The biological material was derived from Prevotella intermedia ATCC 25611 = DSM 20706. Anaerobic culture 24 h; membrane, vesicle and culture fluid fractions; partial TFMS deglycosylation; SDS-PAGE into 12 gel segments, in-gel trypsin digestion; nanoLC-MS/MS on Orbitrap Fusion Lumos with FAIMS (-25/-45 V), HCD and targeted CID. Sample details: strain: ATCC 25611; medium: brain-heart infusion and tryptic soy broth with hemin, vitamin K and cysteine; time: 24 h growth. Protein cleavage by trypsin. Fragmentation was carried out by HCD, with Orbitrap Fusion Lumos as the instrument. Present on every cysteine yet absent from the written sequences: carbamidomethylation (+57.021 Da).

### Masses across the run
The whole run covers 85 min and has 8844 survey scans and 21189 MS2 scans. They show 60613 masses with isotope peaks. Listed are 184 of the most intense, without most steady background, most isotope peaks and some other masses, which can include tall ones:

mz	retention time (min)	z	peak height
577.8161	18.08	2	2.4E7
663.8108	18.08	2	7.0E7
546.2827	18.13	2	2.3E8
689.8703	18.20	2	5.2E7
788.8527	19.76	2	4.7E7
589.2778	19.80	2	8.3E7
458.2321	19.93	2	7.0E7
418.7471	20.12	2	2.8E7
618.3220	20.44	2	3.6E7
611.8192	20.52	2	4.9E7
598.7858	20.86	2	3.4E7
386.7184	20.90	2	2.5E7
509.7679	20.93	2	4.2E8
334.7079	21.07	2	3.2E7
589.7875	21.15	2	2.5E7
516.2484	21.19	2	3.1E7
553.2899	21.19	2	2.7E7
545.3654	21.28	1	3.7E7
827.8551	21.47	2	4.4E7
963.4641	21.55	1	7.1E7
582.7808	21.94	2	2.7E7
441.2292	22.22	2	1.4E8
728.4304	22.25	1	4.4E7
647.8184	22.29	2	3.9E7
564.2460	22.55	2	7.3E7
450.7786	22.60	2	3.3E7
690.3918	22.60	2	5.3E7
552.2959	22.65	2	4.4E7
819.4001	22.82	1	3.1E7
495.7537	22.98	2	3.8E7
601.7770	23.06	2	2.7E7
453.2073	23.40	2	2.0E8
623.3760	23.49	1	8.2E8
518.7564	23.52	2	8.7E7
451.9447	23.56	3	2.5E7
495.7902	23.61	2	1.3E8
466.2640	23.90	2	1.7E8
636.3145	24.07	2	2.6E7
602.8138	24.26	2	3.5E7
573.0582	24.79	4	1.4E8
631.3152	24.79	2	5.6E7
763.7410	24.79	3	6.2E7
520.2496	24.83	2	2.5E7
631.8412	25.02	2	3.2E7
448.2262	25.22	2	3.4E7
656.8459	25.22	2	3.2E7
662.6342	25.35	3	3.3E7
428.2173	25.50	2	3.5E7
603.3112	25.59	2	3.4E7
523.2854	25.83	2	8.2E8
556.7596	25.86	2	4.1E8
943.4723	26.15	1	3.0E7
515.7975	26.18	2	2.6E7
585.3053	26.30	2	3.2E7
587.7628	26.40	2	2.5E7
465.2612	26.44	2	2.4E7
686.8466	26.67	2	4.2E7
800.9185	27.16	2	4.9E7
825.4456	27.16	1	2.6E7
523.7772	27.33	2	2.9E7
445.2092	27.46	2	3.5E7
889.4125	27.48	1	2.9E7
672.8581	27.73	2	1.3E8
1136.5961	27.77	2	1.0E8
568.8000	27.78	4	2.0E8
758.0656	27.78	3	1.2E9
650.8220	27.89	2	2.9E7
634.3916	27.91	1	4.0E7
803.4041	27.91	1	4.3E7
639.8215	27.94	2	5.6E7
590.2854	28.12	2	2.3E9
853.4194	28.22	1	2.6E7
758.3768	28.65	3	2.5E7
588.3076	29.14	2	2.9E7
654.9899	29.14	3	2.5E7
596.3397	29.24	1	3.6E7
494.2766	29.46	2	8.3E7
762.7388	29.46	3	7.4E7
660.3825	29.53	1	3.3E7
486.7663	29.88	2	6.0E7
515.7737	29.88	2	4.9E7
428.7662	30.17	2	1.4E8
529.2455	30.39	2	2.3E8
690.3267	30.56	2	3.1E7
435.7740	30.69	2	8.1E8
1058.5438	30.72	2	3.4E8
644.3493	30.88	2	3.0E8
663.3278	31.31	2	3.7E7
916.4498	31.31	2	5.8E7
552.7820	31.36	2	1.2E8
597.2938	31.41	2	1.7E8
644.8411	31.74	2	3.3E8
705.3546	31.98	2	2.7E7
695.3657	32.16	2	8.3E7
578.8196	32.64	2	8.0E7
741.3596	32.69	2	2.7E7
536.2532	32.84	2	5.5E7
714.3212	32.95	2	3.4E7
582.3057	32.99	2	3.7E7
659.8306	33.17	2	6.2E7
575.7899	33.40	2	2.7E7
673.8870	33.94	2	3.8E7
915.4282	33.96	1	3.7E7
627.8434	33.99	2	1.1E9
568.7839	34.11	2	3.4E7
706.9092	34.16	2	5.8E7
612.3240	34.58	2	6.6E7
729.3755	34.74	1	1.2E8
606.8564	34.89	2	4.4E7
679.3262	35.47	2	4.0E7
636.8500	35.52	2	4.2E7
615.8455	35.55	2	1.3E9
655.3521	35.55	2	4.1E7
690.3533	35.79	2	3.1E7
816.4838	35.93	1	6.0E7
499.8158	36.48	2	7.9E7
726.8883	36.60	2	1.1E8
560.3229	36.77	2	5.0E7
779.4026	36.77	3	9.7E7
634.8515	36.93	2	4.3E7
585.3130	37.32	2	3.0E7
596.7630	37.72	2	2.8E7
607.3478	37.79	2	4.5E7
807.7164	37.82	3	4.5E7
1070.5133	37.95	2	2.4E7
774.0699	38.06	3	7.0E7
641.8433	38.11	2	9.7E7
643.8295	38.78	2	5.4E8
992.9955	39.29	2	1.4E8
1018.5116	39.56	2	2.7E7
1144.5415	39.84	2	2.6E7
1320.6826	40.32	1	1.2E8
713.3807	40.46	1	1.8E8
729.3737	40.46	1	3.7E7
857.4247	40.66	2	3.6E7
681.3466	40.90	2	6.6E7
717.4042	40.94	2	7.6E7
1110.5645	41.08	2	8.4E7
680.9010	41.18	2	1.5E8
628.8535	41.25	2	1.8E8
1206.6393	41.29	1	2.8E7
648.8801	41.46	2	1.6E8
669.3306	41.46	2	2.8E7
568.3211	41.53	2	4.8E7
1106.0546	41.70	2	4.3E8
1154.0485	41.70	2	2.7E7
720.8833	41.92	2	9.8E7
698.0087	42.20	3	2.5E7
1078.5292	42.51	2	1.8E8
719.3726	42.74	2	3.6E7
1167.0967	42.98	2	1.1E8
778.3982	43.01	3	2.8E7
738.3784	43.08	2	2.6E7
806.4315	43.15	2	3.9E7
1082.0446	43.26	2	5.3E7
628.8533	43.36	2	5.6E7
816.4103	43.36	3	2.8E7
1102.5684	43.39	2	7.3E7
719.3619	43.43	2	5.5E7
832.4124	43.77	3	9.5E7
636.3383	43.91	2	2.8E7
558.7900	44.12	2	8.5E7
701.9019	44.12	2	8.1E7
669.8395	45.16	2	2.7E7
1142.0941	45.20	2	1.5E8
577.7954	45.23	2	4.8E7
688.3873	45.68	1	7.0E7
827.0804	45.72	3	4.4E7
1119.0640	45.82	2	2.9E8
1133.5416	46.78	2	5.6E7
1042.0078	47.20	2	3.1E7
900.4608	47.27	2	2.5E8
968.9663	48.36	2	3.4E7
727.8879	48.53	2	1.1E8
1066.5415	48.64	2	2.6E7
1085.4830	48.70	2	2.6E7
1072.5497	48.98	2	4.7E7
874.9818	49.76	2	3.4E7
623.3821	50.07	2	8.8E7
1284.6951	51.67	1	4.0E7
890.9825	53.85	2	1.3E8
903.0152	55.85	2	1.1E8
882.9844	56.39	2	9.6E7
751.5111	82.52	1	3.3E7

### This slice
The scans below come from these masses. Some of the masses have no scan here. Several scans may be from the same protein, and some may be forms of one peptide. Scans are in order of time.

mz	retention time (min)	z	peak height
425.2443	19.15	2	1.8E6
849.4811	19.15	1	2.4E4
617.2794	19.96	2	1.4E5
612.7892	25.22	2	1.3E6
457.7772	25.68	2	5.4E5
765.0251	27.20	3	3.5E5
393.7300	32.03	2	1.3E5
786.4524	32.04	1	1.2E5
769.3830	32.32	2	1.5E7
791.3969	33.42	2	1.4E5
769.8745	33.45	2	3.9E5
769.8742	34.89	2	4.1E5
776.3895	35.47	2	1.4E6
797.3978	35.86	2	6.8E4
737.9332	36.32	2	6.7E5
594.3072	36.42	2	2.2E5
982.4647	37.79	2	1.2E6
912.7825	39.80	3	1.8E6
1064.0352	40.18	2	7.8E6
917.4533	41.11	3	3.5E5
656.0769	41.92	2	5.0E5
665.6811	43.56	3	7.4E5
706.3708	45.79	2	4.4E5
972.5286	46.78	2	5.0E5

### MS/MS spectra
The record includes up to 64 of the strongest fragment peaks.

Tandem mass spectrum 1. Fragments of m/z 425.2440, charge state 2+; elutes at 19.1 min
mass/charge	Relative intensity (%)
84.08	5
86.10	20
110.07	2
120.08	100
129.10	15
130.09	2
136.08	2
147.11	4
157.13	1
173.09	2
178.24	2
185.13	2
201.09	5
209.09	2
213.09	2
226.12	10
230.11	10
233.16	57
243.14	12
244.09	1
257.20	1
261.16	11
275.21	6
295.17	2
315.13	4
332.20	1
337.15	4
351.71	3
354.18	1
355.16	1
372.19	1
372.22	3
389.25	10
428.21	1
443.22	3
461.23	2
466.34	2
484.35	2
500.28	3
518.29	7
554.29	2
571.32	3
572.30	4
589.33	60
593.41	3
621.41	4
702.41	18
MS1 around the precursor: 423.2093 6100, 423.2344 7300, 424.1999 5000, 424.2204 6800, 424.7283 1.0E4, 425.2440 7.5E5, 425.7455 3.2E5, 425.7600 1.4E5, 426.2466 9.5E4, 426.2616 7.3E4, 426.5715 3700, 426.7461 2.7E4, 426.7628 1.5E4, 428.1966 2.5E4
Identified fragments: y1 147.11, y2 275.21, y3 389.25, y4 518.29, y5 589.33, y5^2+ 295.17, y6 702.41, y6^2+ 351.71, b2 261.16, b3 332.20, b4 461.23, y1-18 129.10, y1-17 130.09, y2-18 257.20, y3-17 372.22, y4-18 500.28, y5-18 571.32, y5-17 572.30, b4-18 443.22, a2 233.16, int LA-28 157.13, int AE-28 173.09, int LA 185.13, int AE 201.09, int NK 243.14, int EN 244.09, int AEN 315.13, int ENK-18 354.18, int ENK 372.19, int LAEN 428.21, immonium K-17 84.08, immonium L/I 86.10, immonium F 120.08
First choice: FLAENKK
ID confidence: 0.99
From: Peptidyl-prolyl cis-trans isomerase (CTI18_02690, A0A2G8IA45)

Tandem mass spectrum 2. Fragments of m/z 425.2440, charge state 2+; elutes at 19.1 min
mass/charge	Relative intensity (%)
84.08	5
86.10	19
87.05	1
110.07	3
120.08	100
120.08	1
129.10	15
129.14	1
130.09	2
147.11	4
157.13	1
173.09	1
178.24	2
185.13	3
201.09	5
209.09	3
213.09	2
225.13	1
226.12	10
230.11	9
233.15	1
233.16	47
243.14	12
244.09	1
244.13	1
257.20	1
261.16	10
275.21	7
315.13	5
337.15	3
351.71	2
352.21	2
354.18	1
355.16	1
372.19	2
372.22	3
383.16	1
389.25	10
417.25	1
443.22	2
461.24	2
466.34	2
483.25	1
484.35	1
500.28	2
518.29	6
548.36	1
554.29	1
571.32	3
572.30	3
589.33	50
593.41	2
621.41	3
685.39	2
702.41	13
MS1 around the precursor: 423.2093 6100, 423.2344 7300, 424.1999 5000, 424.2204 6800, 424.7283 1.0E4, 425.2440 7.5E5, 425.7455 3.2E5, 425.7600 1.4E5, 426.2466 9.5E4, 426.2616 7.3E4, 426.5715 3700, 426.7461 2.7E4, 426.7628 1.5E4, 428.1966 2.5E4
The same precursor as scan 1 and at about the same time. Shared peaks include scan 1's b4, y1, y2, y3, y4, y5, y6 and y6^2+.
Identified fragments: y1 147.11, y2 275.21, y3 389.25, y4 518.29, y5 589.33, y6 702.41, y6^2+ 351.71, b2 261.16, b4 461.24, y1-18 129.10, y1-17 130.09, y2-18 257.20, y3-17 372.22, y4-18 500.28, y5-18 571.32, y5-17 572.30, y6-17 685.39, b4-18 443.22, a2 233.16, int LA-28 157.13, int AE-28 173.09, int LA 185.13, int AE 201.09, int NK 243.14, int EN 244.09, int AEN 315.13, int ENK-18 354.18, int ENK 372.19, immonium K-17 84.08, immonium L/I 86.10, immonium N 87.05, immonium F 120.08
First choice: FLAENKK
ID confidence: 0.99
From: Peptidyl-prolyl cis-trans isomerase (CTI18_02690, A0A2G8IA45)

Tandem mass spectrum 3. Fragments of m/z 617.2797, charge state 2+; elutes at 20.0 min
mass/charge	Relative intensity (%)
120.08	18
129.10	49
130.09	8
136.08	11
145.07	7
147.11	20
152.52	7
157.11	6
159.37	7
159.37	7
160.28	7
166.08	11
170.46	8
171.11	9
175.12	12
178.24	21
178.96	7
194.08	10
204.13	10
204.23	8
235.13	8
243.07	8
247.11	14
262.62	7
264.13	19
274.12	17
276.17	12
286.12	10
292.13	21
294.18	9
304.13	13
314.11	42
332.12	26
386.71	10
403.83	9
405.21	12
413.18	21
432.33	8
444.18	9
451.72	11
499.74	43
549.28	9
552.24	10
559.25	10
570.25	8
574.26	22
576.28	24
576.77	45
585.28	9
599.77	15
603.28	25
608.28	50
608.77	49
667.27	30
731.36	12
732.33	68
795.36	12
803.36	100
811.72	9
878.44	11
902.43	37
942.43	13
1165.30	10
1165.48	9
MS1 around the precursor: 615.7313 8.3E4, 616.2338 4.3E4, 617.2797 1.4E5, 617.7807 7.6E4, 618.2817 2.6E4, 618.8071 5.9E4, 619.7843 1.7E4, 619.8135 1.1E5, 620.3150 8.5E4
Identified fragments: y1 147.11, y2 204.13, y4 405.21, y5 552.24, y6 667.27, y7 795.36, y8 942.43, b2 292.13, y1-18 129.10, y1-17 130.09, y6-64 603.28, y7-64 731.36, y8-64 878.44, b2-18 274.12, b4-18 549.28, a2 264.13, parent-18^2+ 608.28, parent-17^2+ 608.77, immonium F 120.08, immonium Y 136.08
First choice: QYFKDM(+15.99)SNGK
ID confidence: 0.99
From: Peptidase M6 (PI172_1392, A0AAD1BKN7)

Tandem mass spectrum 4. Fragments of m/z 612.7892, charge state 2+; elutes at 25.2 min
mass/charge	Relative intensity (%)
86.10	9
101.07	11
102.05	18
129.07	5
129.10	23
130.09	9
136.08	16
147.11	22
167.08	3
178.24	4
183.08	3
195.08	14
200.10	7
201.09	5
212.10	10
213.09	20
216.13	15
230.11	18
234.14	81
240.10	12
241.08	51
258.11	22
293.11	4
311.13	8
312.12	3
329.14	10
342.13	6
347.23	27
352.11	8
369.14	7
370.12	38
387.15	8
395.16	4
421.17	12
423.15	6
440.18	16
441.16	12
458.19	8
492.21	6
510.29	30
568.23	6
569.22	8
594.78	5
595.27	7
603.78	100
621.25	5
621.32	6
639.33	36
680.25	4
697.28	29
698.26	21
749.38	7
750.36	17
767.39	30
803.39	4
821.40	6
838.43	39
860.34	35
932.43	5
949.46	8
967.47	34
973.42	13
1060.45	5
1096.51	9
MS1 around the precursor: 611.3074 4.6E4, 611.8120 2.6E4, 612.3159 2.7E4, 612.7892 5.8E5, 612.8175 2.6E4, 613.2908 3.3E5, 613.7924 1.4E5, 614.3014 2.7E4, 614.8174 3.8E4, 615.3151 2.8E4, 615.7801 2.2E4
Identified fragments: none made
First choice: no reliable match

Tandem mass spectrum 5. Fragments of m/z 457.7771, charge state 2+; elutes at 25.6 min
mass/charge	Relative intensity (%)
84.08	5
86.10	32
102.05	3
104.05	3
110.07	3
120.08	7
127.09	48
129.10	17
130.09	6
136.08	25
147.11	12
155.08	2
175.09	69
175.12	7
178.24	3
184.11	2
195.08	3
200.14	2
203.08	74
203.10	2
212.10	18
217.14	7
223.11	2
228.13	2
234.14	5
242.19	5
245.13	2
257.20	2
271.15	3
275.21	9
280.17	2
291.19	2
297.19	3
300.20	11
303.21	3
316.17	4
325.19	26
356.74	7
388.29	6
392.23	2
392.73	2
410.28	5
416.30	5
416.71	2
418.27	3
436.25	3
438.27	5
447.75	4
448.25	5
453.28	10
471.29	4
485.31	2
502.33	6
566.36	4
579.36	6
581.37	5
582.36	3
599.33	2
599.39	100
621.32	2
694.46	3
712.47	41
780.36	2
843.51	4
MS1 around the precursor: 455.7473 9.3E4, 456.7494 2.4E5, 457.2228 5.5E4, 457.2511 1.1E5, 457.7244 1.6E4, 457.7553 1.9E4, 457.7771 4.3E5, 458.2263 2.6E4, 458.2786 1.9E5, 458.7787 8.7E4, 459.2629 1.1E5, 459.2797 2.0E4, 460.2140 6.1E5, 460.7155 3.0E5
Identified fragments: y1 147.11, y2 275.21, y3 388.29, y4 502.33, y5 599.39, y5^2+ 300.20, y6 712.47, y6^2+ 356.74, y7 843.51, b2 203.08, b3 316.17, y1-18 129.10, y1-17 130.09, y2-18 257.20, y4-17 485.31, y5-17 582.36, a2 175.09, int PN-28 184.11, int NI-28 200.14, int PN 212.10, int ML-28 217.14, int NI 228.13, int IK 242.19, int ML 245.13, int LPN 325.19, int LPNI 438.27, int PNIK 453.28, immonium K-17 84.08, immonium L/I 86.10, immonium M 104.05
First choice: AMLPNIKK
ID confidence: 0.99
From: Peptidyl-prolyl cis-trans isomerase (CTI18_02690, A0A2G8IA45)

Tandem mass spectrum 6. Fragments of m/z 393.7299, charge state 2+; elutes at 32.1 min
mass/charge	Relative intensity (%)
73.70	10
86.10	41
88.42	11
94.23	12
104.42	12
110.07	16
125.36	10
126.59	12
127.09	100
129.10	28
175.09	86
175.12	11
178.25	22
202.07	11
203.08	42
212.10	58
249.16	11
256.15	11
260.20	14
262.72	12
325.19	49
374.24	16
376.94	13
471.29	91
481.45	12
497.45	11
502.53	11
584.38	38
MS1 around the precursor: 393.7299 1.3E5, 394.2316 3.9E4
Relative to scan 5, this peptide measures about 128.09 Da lighter. Recurring here: scan 5's b2. Moved by the same mass: that scan's y3 to 260.20 (y2 here), y4 to 374.24 (y3 here), y5 to 471.29 (y4 here), y6 to 584.38 (y5 here).
Identified fragments: y2 260.20, y3 374.24, y4 471.29, y5 584.38, b2 203.08, y1-18 129.10, a2 175.09, int PN 212.10, int LPN 325.19, immonium L/I 86.10
First choice: AMLPNIK
ID confidence: 0.98
From: Peptidyl-prolyl cis-trans isomerase (CTI18_02690, A0A2G8IA45)

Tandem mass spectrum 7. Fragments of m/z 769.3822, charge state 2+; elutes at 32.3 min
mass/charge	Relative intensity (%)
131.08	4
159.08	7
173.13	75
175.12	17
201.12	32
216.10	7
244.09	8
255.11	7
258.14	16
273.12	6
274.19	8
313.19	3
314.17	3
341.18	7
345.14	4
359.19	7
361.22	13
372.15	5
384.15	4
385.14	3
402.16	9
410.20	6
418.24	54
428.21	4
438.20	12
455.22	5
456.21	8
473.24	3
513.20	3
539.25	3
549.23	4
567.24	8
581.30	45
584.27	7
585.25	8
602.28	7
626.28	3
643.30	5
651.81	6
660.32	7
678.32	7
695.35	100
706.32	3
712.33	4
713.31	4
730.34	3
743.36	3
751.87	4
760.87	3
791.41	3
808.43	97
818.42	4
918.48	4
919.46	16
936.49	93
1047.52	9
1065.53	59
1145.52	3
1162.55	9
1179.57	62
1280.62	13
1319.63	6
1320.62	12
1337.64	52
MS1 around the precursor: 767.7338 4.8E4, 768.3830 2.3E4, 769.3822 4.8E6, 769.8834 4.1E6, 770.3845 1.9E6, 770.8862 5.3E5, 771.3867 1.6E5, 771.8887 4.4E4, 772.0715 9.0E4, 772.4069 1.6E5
Identified fragments: y1 175.12, y2 274.19, y3 361.22, y4 418.24, y5 581.30, y6 695.35, y7 808.43, y8 936.49, y9 1065.53, y10 1179.57, y11 1280.62, y12 1337.64, b2 201.12, b3 258.14, b4 359.19, b5 473.24, b6 602.28, b7 730.34, y6-17 678.32, y7-17 791.41, y8-18 918.48, y8-17 919.46, y9-18 1047.52, y10-17 1162.55, y12-18 1319.63, y12-17 1320.62, y12-18^2+ 660.32, b4-18 341.18, b5-18 455.22, b5-17 456.21, b6-18 584.27, b6-17 585.25, b7-18 712.33, b7-17 713.31, a2 173.13, parent-17^2+ 760.87, int GT-28 131.08, int GT 159.08, int TN 216.10, int NE 244.09, int GTN-18 255.11, int GTN 273.12, int TNE 345.14, int NEQ 372.15, int GTNE 402.16
First choice: SLGTNEQLNYGSVR
ID confidence: 0.99
From: Peptidase M6 (PI172_1392, A0AAD1BKN7)

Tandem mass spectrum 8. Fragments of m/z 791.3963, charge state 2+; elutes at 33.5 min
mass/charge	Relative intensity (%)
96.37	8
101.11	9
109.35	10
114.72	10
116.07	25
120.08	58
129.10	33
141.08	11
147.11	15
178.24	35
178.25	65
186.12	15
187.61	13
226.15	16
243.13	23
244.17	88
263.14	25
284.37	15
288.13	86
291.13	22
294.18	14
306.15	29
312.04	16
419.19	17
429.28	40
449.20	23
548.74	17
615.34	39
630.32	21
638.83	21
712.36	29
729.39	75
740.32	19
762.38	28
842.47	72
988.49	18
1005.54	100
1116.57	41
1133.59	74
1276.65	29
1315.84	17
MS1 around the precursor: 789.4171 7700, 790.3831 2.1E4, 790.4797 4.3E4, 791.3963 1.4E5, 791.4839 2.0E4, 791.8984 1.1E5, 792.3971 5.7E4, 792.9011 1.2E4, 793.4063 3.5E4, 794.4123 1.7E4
Identified fragments: y1 147.11, y2 244.17, y4 429.28, y6 615.34, y7 729.39, y8 842.47, y9 1005.54, y10 1133.59, y11 1276.65, y11^2+ 638.83, y12^2+ 712.36, b3 306.15, b4 449.20, b6 740.32, y1-18 129.10, y2-18 226.15, y10-17 1116.57, y11-17^2+ 630.32, b3-18 288.13, int GK 186.12, int FE(+14.02)-28 263.14, int FE(+14.02) 291.13, int FE(+14.02)Q 419.19, immonium K 101.11, immonium F 120.08
First choice: ASFE(+14.02)QYLNGEGKPK
ID confidence: 0.90
From: Peptidase M6 (PI172_1392, A0AAD1BKN7)

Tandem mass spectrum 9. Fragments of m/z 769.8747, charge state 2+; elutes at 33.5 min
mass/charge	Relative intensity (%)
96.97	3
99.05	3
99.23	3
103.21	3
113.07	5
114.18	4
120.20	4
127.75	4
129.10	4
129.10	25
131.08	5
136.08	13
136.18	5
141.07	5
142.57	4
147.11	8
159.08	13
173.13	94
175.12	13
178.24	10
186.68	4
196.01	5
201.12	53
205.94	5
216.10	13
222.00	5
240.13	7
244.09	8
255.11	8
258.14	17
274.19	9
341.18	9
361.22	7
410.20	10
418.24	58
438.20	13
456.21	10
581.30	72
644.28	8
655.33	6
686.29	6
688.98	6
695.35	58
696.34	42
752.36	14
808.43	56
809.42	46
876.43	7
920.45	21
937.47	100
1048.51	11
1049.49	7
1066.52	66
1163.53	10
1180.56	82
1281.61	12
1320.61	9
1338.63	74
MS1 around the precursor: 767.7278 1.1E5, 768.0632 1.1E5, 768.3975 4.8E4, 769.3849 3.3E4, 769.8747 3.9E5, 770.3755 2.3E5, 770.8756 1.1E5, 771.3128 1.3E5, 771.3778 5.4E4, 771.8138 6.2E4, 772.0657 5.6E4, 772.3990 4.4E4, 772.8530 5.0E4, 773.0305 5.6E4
Compared with scan 7, the neutral mass is about 0.98 Da heavier. Recurring here: scan 7's b2, b3, y1, y2, y3, y4 and y5. Shifted by that mass: scan 7's y6 to 696.34, y7 to 809.42, y8 to 937.47, y9 to 1066.52, y10 to 1180.56.
Identified fragments: y1 175.12, y2 274.19, y3 361.22, y4 418.24, y5 581.30, y6 696.34, y7 809.42, y8 937.47, y9 1066.52, y10 1180.56, y11 1281.61, y12 1338.63, b2 201.12, b3 258.14, y8-17 920.45, y9-18 1048.51, y9-17 1049.49, y10-17 1163.53, y12-18 1320.61, b3-18 240.13, b4-18 341.18, b5-17 456.21, a2 173.13, int GT-28 131.08, int GT-18 141.07, int GT 159.08, int TN 216.10, int NE 244.09, immonium Y 136.08
First choice: SLGTNEQLN(+0.98)YGSVR
ID confidence: 0.70
Other contenders: SLGTNEQ(+0.98)LNYGSVR (0.25)
The fragments leave the site open.
From: Peptidase M6 (PI172_1392, A0AAD1BKN7)

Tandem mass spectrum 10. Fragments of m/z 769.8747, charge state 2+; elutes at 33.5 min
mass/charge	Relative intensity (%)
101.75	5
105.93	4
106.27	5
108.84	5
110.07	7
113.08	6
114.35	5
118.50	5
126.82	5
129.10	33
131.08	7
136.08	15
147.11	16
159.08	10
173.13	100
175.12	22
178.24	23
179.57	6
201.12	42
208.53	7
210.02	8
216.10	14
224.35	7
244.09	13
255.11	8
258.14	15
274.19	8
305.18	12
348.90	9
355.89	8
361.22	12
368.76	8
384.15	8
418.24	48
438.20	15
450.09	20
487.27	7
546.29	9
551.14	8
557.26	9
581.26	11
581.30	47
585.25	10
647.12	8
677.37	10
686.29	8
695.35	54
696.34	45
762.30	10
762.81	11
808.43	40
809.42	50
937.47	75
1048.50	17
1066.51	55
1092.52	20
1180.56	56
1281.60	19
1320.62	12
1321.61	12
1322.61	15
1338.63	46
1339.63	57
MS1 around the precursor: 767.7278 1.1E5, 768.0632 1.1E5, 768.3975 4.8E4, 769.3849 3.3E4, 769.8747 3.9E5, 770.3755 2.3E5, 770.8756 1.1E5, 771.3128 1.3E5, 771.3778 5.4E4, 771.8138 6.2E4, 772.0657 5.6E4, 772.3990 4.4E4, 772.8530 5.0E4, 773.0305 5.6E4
Compared with scan 7, the neutral mass is about 0.98 Da heavier. Shared peaks include that scan's b3, y1, y2, y3, y4, y5, y6 and y7. Moved by the same mass: scan 7's y8 to 937.47, y9 to 1066.51, y10 to 1180.56, y11 to 1281.60, y12 to 1338.63.
Identified fragments: y1 175.12, y2 274.19, y3 361.22, y4 418.24, y5 581.30, y6 695.35, y7 808.43, y8 937.47, y9 1066.51, y10 1180.56, y11 1281.60, y12 1338.63, b2 201.12, b3 258.14, y9-18 1048.50, y12-18 1320.62, y12-17 1321.61, b6-17 585.25, a2 173.13, int GT-28 131.08, int GT 159.08, int TN 216.10, int NE 244.09, immonium Y 136.08, y12-17 isotope 1322.61, y12 isotope 1339.63
First choice: SLGTNEQ(+0.98)LNYGSVR
ID confidence: 0.80
Other contenders: SLGTNEQLN(+0.98)YGSVR (0.15)
The fragments leave the site open.
From: Peptidase M6 (PI172_1392, A0AAD1BKN7)

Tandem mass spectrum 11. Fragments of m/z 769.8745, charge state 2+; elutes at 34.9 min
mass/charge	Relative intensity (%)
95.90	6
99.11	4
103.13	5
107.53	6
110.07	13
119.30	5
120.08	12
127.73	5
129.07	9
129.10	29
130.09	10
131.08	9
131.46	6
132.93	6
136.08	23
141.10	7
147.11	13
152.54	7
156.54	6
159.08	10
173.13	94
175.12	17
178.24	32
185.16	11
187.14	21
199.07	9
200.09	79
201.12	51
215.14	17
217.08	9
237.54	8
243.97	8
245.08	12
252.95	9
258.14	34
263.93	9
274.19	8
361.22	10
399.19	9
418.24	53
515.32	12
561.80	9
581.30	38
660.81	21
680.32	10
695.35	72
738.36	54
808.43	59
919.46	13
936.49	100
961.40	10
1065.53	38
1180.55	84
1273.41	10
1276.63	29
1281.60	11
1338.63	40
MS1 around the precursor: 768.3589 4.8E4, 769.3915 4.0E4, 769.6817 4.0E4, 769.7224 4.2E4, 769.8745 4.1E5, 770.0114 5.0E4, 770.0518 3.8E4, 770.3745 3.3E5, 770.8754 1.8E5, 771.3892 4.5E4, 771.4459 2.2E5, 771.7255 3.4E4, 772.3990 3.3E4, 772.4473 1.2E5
Compared with scan 7, the neutral mass is about 0.98 Da heavier. The peaks in common include that scan's y2, y3, y4, y5, y6, y7, y8 and y9. Shifted by that mass: scan 7's y10 to 1180.55, y11 to 1281.60, y12 to 1338.63.
Identified fragments: y1 175.12, y2 274.19, y3 361.22, y4 418.24, y5 581.30, y6 695.35, y7 808.43, y8 936.49, y9 1065.53, y10 1180.55, y11 1281.60, y12 1338.63, b2 201.12, b3 258.14, y8-17 919.46, y12-18^2+ 660.81, a2 173.13, int GT-28 131.08, int GT 159.08, int TN(+0.98)-18 199.07, int TN(+0.98) 217.08, int N(+0.98)E 245.08, immonium Y 136.08
First choice: SLGTN(+0.98)EQLNYGSVR
ID confidence: 0.99
From: Peptidase M6 (PI172_1392, A0AAD1BKN7)

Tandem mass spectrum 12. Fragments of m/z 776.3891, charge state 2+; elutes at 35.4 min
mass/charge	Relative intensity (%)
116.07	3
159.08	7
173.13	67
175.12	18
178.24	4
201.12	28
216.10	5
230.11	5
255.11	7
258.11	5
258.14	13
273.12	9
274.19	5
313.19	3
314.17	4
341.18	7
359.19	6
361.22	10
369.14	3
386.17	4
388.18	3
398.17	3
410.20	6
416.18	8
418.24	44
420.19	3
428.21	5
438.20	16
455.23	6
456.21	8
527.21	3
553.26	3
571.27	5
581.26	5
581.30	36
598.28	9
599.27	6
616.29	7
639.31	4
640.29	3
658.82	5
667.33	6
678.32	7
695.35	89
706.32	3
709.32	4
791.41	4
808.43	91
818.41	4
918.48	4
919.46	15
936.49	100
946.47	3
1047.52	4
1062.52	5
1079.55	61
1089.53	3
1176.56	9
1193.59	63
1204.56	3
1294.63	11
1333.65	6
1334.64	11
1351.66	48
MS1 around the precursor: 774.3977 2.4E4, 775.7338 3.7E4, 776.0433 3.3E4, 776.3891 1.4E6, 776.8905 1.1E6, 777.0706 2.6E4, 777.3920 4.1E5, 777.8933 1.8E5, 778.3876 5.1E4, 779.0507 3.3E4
Against scan 7, the neutral mass is about 14.01 Da heavier. The peaks in common include scan 7's y1, y2, y3, y4, y5, y6, y7 and y8. Moved by the same mass: scan 7's b6 to 616.29, y9 to 1079.55, y10 to 1193.59, y11 to 1294.63, y12 to 1351.66.
Identified fragments: y1 175.12, y2 274.19, y3 361.22, y4 418.24, y5 581.30, y6 695.35, y7 808.43, y8 936.49, y9 1079.55, y10 1193.59, y11 1294.63, y12 1351.66, b2 201.12, b3 258.14, b4 359.19, b6 616.29, y6-17 678.32, y7-17 791.41, y8-18 918.48, y8-17 919.46, y9-17 1062.52, y10-17 1176.56, y11-17^2+ 639.31, y12-18 1333.65, y12-17 1334.64, y12-18^2+ 667.33, b4-18 341.18, b5-18 455.23, b5-17 456.21, b6-18 598.28, b6-17 599.27, a2 173.13, int GT 159.08, int TN 216.10, int NE(+14.02)-28 230.11, int GTN-18 255.11, int NE(+14.02) 258.11, int GTN 273.12, int NE(+14.02)Q 386.17, int GTNE(+14.02) 416.18
First choice: SLGTNE(+14.02)QLNYGSVR
ID confidence: 0.90
From: Peptidase M6 (PI172_1392, A0AAD1BKN7)

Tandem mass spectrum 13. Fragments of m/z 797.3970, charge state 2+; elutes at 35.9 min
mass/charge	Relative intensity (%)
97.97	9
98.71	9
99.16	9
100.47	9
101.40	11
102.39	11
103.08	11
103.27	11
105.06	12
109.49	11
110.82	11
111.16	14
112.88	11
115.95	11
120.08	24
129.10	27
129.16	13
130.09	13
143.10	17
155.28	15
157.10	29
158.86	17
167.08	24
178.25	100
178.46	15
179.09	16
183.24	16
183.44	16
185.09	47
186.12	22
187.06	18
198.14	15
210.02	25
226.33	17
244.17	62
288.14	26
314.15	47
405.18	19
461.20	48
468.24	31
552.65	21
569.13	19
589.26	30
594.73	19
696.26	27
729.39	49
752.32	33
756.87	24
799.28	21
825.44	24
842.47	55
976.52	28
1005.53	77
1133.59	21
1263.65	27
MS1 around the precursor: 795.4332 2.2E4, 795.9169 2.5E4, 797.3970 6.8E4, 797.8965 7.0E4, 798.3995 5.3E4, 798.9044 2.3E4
Identified fragments: y2 244.17, y7 729.39, y8 842.47, y9 1005.53, y10 1133.59, b2 185.09, b4 461.20, b5 589.26, b6 752.32, y1-18 129.10, y1-17 130.09, y8-17 825.44, b2-18 167.08, b3-18 314.15, a2 157.10, int GK 186.12, int FEQ 405.18, immonium F 120.08
First choice: (+26.02)-ASFEQYLNGEGKPK
ID confidence: 0.40
From: Peptidase M6 (PI172_1392, A0AAD1BKN7), if the peptide is right

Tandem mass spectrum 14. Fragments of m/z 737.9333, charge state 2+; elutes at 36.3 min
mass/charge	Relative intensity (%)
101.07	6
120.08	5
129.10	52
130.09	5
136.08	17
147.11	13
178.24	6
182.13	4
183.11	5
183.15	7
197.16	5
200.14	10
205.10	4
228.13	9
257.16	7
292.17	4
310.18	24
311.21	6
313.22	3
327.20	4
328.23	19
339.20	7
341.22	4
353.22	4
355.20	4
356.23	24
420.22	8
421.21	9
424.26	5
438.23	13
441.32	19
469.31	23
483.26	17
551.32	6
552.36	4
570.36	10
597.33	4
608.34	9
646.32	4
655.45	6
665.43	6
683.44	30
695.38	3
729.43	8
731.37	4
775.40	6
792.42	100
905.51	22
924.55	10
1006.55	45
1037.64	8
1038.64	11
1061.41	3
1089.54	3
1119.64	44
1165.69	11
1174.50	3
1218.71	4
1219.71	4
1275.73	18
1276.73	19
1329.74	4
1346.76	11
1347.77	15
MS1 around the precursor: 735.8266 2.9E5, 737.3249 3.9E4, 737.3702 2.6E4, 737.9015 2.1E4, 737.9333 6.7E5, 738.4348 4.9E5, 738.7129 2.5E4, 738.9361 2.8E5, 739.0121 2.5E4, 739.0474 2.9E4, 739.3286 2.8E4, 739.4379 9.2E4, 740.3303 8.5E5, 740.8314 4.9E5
Identified fragments: y1 147.11, y2 310.18, y3 438.23, y4 551.32, y5 608.34, y6 695.38, y7 792.42, y8 905.51, y9 1006.55, y10 1119.64, y11 1218.71, y12 1275.73, y13 1346.76, b2 200.14, b3 257.16, b4 356.23, b5 469.31, b6 570.36, b7 683.44, b10 924.55, b11 1037.64, b12 1165.69, y1-18 129.10, y1-17 130.09, y2-18 292.17, y3-18 420.22, y3-17 421.21, y7-17 775.40, y13-17 1329.74, b2-18 182.13, b2-17 183.11, b4-17 339.20, b6-18 552.36, b7-18 665.43, a4 328.23, a5 441.32, a7 655.45, parent-17^2+ 729.43, int AGV 228.13, int AGVI 341.22, int LPSG 355.20, int PSGLQ 483.26, int PSGLQY 646.32, immonium Q 101.07, immonium Y 136.08, y11 isotope 1219.71, y12 isotope 1276.73, y13 isotope 1347.77
First choice: KAGVITLPSGLQYK
ID confidence: 0.99
From: Peptidyl-prolyl cis-trans isomerase (CTI18_02690, A0A2G8IA45)

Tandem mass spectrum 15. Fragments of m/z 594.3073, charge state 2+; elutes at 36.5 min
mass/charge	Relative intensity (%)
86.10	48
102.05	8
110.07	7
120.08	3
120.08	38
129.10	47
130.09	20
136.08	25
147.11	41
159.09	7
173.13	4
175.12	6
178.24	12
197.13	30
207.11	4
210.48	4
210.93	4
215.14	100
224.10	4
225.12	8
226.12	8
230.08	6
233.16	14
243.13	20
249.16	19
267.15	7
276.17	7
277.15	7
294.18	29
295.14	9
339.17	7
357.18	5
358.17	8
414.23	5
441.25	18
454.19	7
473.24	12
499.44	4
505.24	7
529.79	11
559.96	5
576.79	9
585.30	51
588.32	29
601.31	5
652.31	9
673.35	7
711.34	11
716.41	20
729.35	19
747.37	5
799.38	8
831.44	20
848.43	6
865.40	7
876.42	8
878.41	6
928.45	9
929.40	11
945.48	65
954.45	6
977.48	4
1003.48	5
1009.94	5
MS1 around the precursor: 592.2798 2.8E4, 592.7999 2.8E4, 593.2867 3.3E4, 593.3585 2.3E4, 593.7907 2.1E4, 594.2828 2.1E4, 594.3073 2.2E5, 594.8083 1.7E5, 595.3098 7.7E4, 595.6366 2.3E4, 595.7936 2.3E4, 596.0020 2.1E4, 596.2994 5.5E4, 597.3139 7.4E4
Identified fragments: y1 147.11, y2 294.18, y3 441.25, y4 588.32, y5 716.41, y6 831.44, y7 945.48, y7^2+ 473.24, y8^2+ 529.79, b2 243.13, b3 357.18, b6 747.37, y1-18 129.10, y1-17 130.09, y2-18 276.17, y2-17 277.15, y7-17 928.45, b2-18 225.12, b3-18 339.17, b4-18 454.19, b6-18 729.35, b7-18 876.42, a1 102.05, a2 215.14, parent-18^2+ 585.30, int ND 230.08, int FF-28 267.15, int FF 295.14, int NDK 358.17, int NDKF 505.24, immonium L/I 86.10, immonium F 120.08
First choice: EINDKFFFK
ID confidence: 0.99
From: Peptidyl-prolyl cis-trans isomerase (CTI18_02690, A0A2G8IA45)

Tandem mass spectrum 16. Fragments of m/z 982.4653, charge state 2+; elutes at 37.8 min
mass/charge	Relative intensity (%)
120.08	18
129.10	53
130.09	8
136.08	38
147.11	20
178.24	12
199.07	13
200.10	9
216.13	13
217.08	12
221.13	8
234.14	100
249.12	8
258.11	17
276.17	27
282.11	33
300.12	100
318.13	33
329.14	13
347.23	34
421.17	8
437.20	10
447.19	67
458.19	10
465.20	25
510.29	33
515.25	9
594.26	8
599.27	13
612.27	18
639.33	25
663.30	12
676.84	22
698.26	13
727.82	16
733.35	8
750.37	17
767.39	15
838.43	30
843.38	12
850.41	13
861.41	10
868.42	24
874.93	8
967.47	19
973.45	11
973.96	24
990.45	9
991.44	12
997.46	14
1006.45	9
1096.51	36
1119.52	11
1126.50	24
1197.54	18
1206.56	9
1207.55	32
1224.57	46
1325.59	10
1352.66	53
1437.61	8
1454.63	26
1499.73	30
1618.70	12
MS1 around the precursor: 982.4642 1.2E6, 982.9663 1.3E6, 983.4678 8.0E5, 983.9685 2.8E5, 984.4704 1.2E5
Identified fragments: none made
First choice: unassigned

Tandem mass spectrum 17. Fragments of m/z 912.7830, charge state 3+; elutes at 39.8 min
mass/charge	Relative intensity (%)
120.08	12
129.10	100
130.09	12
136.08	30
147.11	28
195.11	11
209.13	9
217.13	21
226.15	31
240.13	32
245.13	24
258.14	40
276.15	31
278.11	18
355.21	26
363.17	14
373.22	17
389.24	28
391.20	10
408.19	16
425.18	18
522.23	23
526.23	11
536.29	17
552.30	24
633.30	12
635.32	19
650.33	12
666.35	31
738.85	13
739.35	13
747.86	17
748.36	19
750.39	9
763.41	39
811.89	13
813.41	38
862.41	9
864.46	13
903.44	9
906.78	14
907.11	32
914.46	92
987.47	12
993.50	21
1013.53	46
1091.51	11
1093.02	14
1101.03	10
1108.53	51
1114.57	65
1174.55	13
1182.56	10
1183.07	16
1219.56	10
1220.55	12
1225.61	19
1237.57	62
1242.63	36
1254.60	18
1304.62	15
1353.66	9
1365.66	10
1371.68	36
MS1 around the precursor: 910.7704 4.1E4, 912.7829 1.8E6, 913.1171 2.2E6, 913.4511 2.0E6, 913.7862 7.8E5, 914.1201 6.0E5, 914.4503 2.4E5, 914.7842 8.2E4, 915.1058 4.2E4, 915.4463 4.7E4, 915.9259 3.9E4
Identified fragments: y1 147.11, y2 276.15, y3 389.24, y4 552.30, y5 666.35, y6 813.41, y7 914.46, y8 1013.53, y9 1114.57, y10 1242.63, y11 1371.68, y12^2+ 750.39, y16^2+ 987.47, y18^2+ 1101.03, y19^2+ 1182.56, y21^2+ 1304.62, b2 226.15, b3 373.22, b4 536.29, b5 650.33, b6 763.41, b7 864.46, b8 993.50, b9 1108.53, b10 1237.57, b11 1365.66, b12^2+ 747.86, b13^2+ 811.89, b14^2+ 862.41, b18^2+ 1093.02, b19^2+ 1174.55, y1-18 129.10, y1-17 130.09, y2-18 258.14, y10-17 1225.61, y11-18 1353.66, b2-17 209.13, b3-18 355.21, b5-17 633.30, b9-17 1091.51, b10-18 1219.56, b10-17 1220.55, b12-18^2+ 738.85, b15-17^2+ 903.44, parent-18^3+ 906.78, parent-17^3+ 907.11, int PF-28 217.13, int PF 245.13, int YN 278.11, int TFN 363.17, int YNI 391.20, int PFY 408.19, int FYN 425.18, int PFYN 522.23, int TFNY 526.23, int PFYNI 635.32, immonium F 120.08, immonium Y 136.08, b12-18^2+ isotope 739.35, b12^2+ isotope 748.36, y19^2+ isotope 1183.07
First choice: KPFYNITEDEKEQTVTFNYLEK
ID confidence: 0.99
From: a variant or close relative of Peptidase M6 (PI172_1392, A0AAD1BKN7)

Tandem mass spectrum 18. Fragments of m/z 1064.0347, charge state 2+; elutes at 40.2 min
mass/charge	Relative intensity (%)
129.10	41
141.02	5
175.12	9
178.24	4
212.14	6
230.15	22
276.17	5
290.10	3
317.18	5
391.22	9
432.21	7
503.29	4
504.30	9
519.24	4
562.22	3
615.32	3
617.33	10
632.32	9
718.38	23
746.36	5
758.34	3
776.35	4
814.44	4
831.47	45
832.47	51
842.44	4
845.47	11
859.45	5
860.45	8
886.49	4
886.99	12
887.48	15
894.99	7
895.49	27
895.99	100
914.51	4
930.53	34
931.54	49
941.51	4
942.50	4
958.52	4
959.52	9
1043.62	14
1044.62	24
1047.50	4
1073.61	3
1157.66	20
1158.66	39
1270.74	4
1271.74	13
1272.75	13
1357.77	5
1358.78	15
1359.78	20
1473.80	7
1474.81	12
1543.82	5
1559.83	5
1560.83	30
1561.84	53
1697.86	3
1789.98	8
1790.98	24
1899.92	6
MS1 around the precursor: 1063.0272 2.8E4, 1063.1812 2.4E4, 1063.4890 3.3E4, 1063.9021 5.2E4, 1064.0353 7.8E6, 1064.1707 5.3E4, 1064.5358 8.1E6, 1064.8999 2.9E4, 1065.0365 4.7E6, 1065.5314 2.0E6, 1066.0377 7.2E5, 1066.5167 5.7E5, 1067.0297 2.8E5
Identified fragments: y1 175.12
First choice: KDASFSAYTAGLQ(+0.98)IAAQVER
ID confidence: 0.20
Other contenders: KDASFSAYTAGLQIAAQ(+0.98)VER (0.15); KDASFSAYTAGLQIAAQVER as its M+1 isotope (0.10)
The extra dalton could be deamidation or an isotope peak.
From: Peptidyl-prolyl cis-trans isomerase (CTI18_02690, A0A2G8IA45), if the peptide is right

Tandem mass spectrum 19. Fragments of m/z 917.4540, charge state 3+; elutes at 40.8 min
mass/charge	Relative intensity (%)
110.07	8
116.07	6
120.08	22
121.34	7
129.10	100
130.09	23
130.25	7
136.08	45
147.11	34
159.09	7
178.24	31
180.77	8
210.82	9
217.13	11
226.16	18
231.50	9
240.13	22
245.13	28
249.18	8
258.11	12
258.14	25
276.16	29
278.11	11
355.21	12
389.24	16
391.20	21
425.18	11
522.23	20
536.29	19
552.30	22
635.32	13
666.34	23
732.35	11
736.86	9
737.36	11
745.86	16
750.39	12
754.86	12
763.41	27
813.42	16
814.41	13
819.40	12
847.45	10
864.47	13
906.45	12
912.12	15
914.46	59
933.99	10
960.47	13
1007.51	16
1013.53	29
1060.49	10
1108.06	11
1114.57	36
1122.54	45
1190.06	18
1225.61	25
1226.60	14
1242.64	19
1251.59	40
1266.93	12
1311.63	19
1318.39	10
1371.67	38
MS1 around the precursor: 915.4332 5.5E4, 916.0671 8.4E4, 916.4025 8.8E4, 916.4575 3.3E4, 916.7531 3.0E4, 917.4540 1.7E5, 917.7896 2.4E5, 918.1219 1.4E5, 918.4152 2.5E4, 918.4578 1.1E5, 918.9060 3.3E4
Against scan 17, this peptide measures about 14.01 Da heavier. Recurring here: scan 17's y5, y6, y7, y8, y9, y10, y11 and y12^2+. Shifted by that mass, divided by the ion's charge: that scan's b8 to 1007.51, b9 to 1122.54, b10 to 1251.59, b12^2+ to 754.86, y18^2+ to 1108.06.
Identified fragments: y1 147.11, y2 276.16, y3 389.24, y4 552.30, y5 666.34, y6 813.42, y7 914.46, y8 1013.53, y9 1114.57, y10 1242.64, y11 1371.67, y12^2+ 750.39, y18^2+ 1108.06, y21^2+ 1311.63, b2 226.16, b4 536.29, b6 763.41, b7 864.47, b8 1007.51, b9 1122.54, b10 1251.59, b12^2+ 754.86, y1-18 129.10, y1-17 130.09, y2-18 258.14, y10-17 1225.61, b3-18 355.21, b7-17 847.45, b12-18^2+ 745.86, b16-18^2+ 960.47, int PF-28 217.13, int PF 245.13, int EQ 258.11, int YN 278.11, int YNI 391.20, int FYN 425.18, int PFYN 522.23, int PFYNI 635.32, immonium F 120.08, immonium Y 136.08
First choice: KPFYNITE(+14.02)DEKEQTVTFNYLEK
ID confidence: 0.85
From: a variant or close relative of Peptidase M6 (PI172_1392, A0AAD1BKN7)

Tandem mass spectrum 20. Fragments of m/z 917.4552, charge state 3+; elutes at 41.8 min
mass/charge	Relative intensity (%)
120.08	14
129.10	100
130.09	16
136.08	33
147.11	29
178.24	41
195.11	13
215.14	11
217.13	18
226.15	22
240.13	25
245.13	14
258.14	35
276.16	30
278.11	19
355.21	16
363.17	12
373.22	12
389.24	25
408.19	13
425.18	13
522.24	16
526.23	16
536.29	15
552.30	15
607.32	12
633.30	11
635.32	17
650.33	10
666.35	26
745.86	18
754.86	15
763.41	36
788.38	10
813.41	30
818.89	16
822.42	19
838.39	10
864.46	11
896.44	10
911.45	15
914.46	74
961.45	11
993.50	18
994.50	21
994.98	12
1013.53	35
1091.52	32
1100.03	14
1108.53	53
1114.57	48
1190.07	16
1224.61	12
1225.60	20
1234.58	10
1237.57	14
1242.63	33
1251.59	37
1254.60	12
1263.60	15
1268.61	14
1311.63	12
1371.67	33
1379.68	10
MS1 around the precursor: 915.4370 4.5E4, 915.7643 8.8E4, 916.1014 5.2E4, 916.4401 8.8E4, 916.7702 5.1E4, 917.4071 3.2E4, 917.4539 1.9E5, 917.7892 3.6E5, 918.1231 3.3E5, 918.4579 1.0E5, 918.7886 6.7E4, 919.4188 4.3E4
Same precursor as scan 19. A modification may sit on another residue here, which would move the fragments between the two sites. Shared peaks include scan 19's y5, y6, y7, y8, y9, y10, y11 and y21^2+.
Identified fragments: y1 147.11, y2 276.16, y3 389.24, y4 552.30, y5 666.35, y6 813.41, y7 914.46, y8 1013.53, y9 1114.57, y10 1242.63, y11 1371.67, y21^2+ 1311.63, b2 226.15, b3 373.22, b4 536.29, b5 650.33, b6 763.41, b7 864.46, b8 993.50, b9 1108.53, b10 1251.59, b11 1379.68, b12^2+ 754.86, b13^2+ 818.89, b18^2+ 1100.03, y1-18 129.10, y1-17 130.09, y2-18 258.14, y10-18 1224.61, y10-17 1225.60, y20-17^2+ 1254.60, b3-18 355.21, b5-17 633.30, b12-18^2+ 745.86, parent-18^3+ 911.45, int IT 215.14, int PF-28 217.13, int PF 245.13, int YN 278.11, int TFN 363.17, int PFY 408.19, int FYN 425.18, int PFYN 522.24, int TFNY 526.23, int PFYNI 635.32, immonium F 120.08, immonium Y 136.08
First choice: KPFYNITEDE(+14.02)KEQTVTFNYLEK
ID confidence: 0.85
From: a variant or close relative of Peptidase M6 (PI172_1392, A0AAD1BKN7)

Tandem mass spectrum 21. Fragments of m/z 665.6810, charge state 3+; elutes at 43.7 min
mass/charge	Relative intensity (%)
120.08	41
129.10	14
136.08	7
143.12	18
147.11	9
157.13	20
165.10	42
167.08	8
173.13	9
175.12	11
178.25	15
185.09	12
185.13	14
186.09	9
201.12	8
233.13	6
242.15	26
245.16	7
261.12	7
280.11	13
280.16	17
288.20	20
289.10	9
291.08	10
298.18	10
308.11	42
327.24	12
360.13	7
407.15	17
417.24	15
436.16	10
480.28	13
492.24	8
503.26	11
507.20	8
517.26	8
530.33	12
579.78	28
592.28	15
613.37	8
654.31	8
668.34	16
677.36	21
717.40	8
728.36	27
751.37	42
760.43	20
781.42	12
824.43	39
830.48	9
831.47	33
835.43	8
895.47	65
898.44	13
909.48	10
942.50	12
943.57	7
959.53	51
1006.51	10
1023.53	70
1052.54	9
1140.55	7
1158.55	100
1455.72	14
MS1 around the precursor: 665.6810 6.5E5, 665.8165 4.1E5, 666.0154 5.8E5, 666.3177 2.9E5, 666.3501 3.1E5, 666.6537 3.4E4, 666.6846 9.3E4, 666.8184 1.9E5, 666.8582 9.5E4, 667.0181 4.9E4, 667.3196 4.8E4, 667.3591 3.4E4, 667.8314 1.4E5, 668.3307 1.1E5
Identified fragments: y1 147.11, y5 517.26, y6 654.31, y7 751.37, y8 898.44, y10 1158.55, y10^2+ 579.78, y13 1455.72, y13^2+ 728.36, b2 185.13, b3 242.15, y1-18 129.10, y10-18 1140.55, a2 157.13, int PSI-18 280.16, int PSI 298.18, immonium F 120.08, immonium Y 136.08
First choice: AIGIGQPSIPYFPHEGSPK
ID confidence: 0.99
From: Peptidase M6 (PI172_1392, A0AAD1BKN7)
Probable second peptide in the scan: FCQAFM(+15.99)LELR [z=2] - y1 175.12, y2 288.20, b2 308.11, y3 417.24, b3 436.16, b4 507.20, y4 530.33, y5 677.36, y6 824.43, y7 895.47, y8 1023.53

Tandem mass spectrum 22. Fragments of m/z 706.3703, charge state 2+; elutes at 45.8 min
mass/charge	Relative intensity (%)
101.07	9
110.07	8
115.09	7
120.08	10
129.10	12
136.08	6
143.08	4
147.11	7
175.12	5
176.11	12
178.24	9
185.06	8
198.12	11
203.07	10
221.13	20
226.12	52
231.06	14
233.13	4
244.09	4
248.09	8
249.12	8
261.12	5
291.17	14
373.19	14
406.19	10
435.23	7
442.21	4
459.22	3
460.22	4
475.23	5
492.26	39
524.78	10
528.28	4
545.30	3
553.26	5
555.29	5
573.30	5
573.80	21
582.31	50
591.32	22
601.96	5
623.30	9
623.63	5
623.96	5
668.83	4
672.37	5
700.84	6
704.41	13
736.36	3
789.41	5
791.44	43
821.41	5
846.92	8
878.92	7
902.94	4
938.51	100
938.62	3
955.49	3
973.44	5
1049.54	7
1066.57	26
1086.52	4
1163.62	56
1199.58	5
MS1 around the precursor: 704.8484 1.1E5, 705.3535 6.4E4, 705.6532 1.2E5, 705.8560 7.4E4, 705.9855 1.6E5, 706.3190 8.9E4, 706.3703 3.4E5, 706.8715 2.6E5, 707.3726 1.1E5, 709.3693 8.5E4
Identified fragments: y1 175.12, y3 435.23, y4 492.26, y5 591.32, y6 704.41, y7 791.44, y8 938.51, y9 1066.57, y10 1163.62, y10^2+ 582.31, b2 249.12, y4-17 475.23, y9-17 1049.54, y9-18^2+ 524.78, y10-18^2+ 573.30, y10-17^2+ 573.80, a2 221.13, int PQ-28 198.12, int PQ 226.12, int PY-28 233.13, int PY 261.12, int PQF 373.19, int PQFS 460.22, int PQFSLV 672.37, immonium Q 101.07, immonium F 120.08, immonium Y 136.08
First choice: FTPQFSLVGPYR
ID confidence: 0.99
From: Peptidase M6 (PI172_1392, A0AAD1BKN7)

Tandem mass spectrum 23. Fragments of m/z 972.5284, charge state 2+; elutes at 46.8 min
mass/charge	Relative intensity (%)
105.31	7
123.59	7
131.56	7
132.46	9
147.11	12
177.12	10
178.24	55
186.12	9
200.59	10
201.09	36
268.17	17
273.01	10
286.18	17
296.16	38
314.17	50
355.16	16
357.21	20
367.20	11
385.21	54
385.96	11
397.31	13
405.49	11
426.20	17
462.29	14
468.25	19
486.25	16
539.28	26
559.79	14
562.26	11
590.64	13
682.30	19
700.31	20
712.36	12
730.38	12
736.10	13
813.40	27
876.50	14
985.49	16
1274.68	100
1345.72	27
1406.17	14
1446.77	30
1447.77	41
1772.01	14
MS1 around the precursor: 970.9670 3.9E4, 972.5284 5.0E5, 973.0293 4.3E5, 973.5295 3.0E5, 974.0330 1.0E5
Identified fragments: y1 147.11, y4 462.29, y8 876.50, y12 1274.68, y13 1345.72, y14 1446.77, b2 201.09, b3 314.17, b4 385.21, b3-18 296.16, b4-18 367.20, a3 286.18, a4 357.21, int APV 268.17, y14 isotope 1447.77
First choice: EAIAITAPVSDETAIITTK
ID confidence: 0.99
From: Peptidyl-prolyl cis-trans isomerase (CTI18_02690, A0A2G8IA45)

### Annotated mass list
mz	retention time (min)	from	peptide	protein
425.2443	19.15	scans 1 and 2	FLAENKK	Peptidyl-prolyl cis-trans isomerase (A0A2G8IA45)
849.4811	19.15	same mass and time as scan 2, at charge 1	FLAENKK	Peptidyl-prolyl cis-trans isomerase (A0A2G8IA45)
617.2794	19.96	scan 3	QYFKDM(+15.99)SNGK	Peptidase M6 (A0AAD1BKN7)
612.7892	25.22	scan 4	unassigned	-
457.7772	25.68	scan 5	AMLPNIKK	Peptidyl-prolyl cis-trans isomerase (A0A2G8IA45)
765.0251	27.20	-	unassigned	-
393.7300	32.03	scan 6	AMLPNIK	Peptidyl-prolyl cis-trans isomerase (A0A2G8IA45)
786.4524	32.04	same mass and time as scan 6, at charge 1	AMLPNIK	Peptidyl-prolyl cis-trans isomerase (A0A2G8IA45)
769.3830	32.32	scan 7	SLGTNEQLNYGSVR	Peptidase M6 (A0AAD1BKN7)
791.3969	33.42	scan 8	ASFE(+14.02)QYLNGEGKPK	Peptidase M6 (A0AAD1BKN7)
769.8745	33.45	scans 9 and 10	SLGTNEQ(+0.98)LNYGSVR (site uncertain)	Peptidase M6 (A0AAD1BKN7)
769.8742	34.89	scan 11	SLGTN(+0.98)EQLNYGSVR	Peptidase M6 (A0AAD1BKN7)
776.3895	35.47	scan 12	SLGTNE(+14.02)QLNYGSVR	Peptidase M6 (A0AAD1BKN7)
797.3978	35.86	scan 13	(+26.02)-ASFEQYLNGEGKPK (only a guess)	Peptidase M6 (A0AAD1BKN7), if the peptide is right
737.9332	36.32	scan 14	KAGVITLPSGLQYK	Peptidyl-prolyl cis-trans isomerase (A0A2G8IA45)
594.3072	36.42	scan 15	EINDKFFFK	Peptidyl-prolyl cis-trans isomerase (A0A2G8IA45)
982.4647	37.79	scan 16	unassigned	-
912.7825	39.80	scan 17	KPFYNITEDEKEQTVTFNYLEK	a variant or close relative of Peptidase M6 (A0AAD1BKN7)
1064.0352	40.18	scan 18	KDASFSAYTAGLQ(+0.98)IAAQVER (only a guess)	Peptidyl-prolyl cis-trans isomerase (A0A2G8IA45), if the peptide is right
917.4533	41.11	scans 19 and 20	KPFYNITEDE(+14.02)KEQTVTFNYLEK	a variant or close relative of Peptidase M6 (A0AAD1BKN7)
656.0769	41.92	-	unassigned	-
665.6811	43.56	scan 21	AIGIGQPSIPYFPHEGSPK	Peptidase M6 (A0AAD1BKN7)
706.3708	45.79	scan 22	FTPQFSLVGPYR	Peptidase M6 (A0AAD1BKN7)
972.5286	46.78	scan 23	EAIAITAPVSDETAIITTK	Peptidyl-prolyl cis-trans isomerase (A0A2G8IA45)

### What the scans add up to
- Scans 1, 2, 5, 6, 14, 15 and 23: 6 peptides of Peptidyl-prolyl cis-trans isomerase (CTI18_02690, A0A2G8IA45). These scans cover residues 37-55, 121-128, 136-144 and 188-208 of its 316 residues. Scan 18 may belong here too.
- Scans 3, 7, 8, 9, 10, 11, 12, 17, 19, 20, 21 and 22: 6 peptides of Peptidase M6 (PI172_1392, A0AAD1BKN7) or of its close relatives. Scan 13 may belong here too.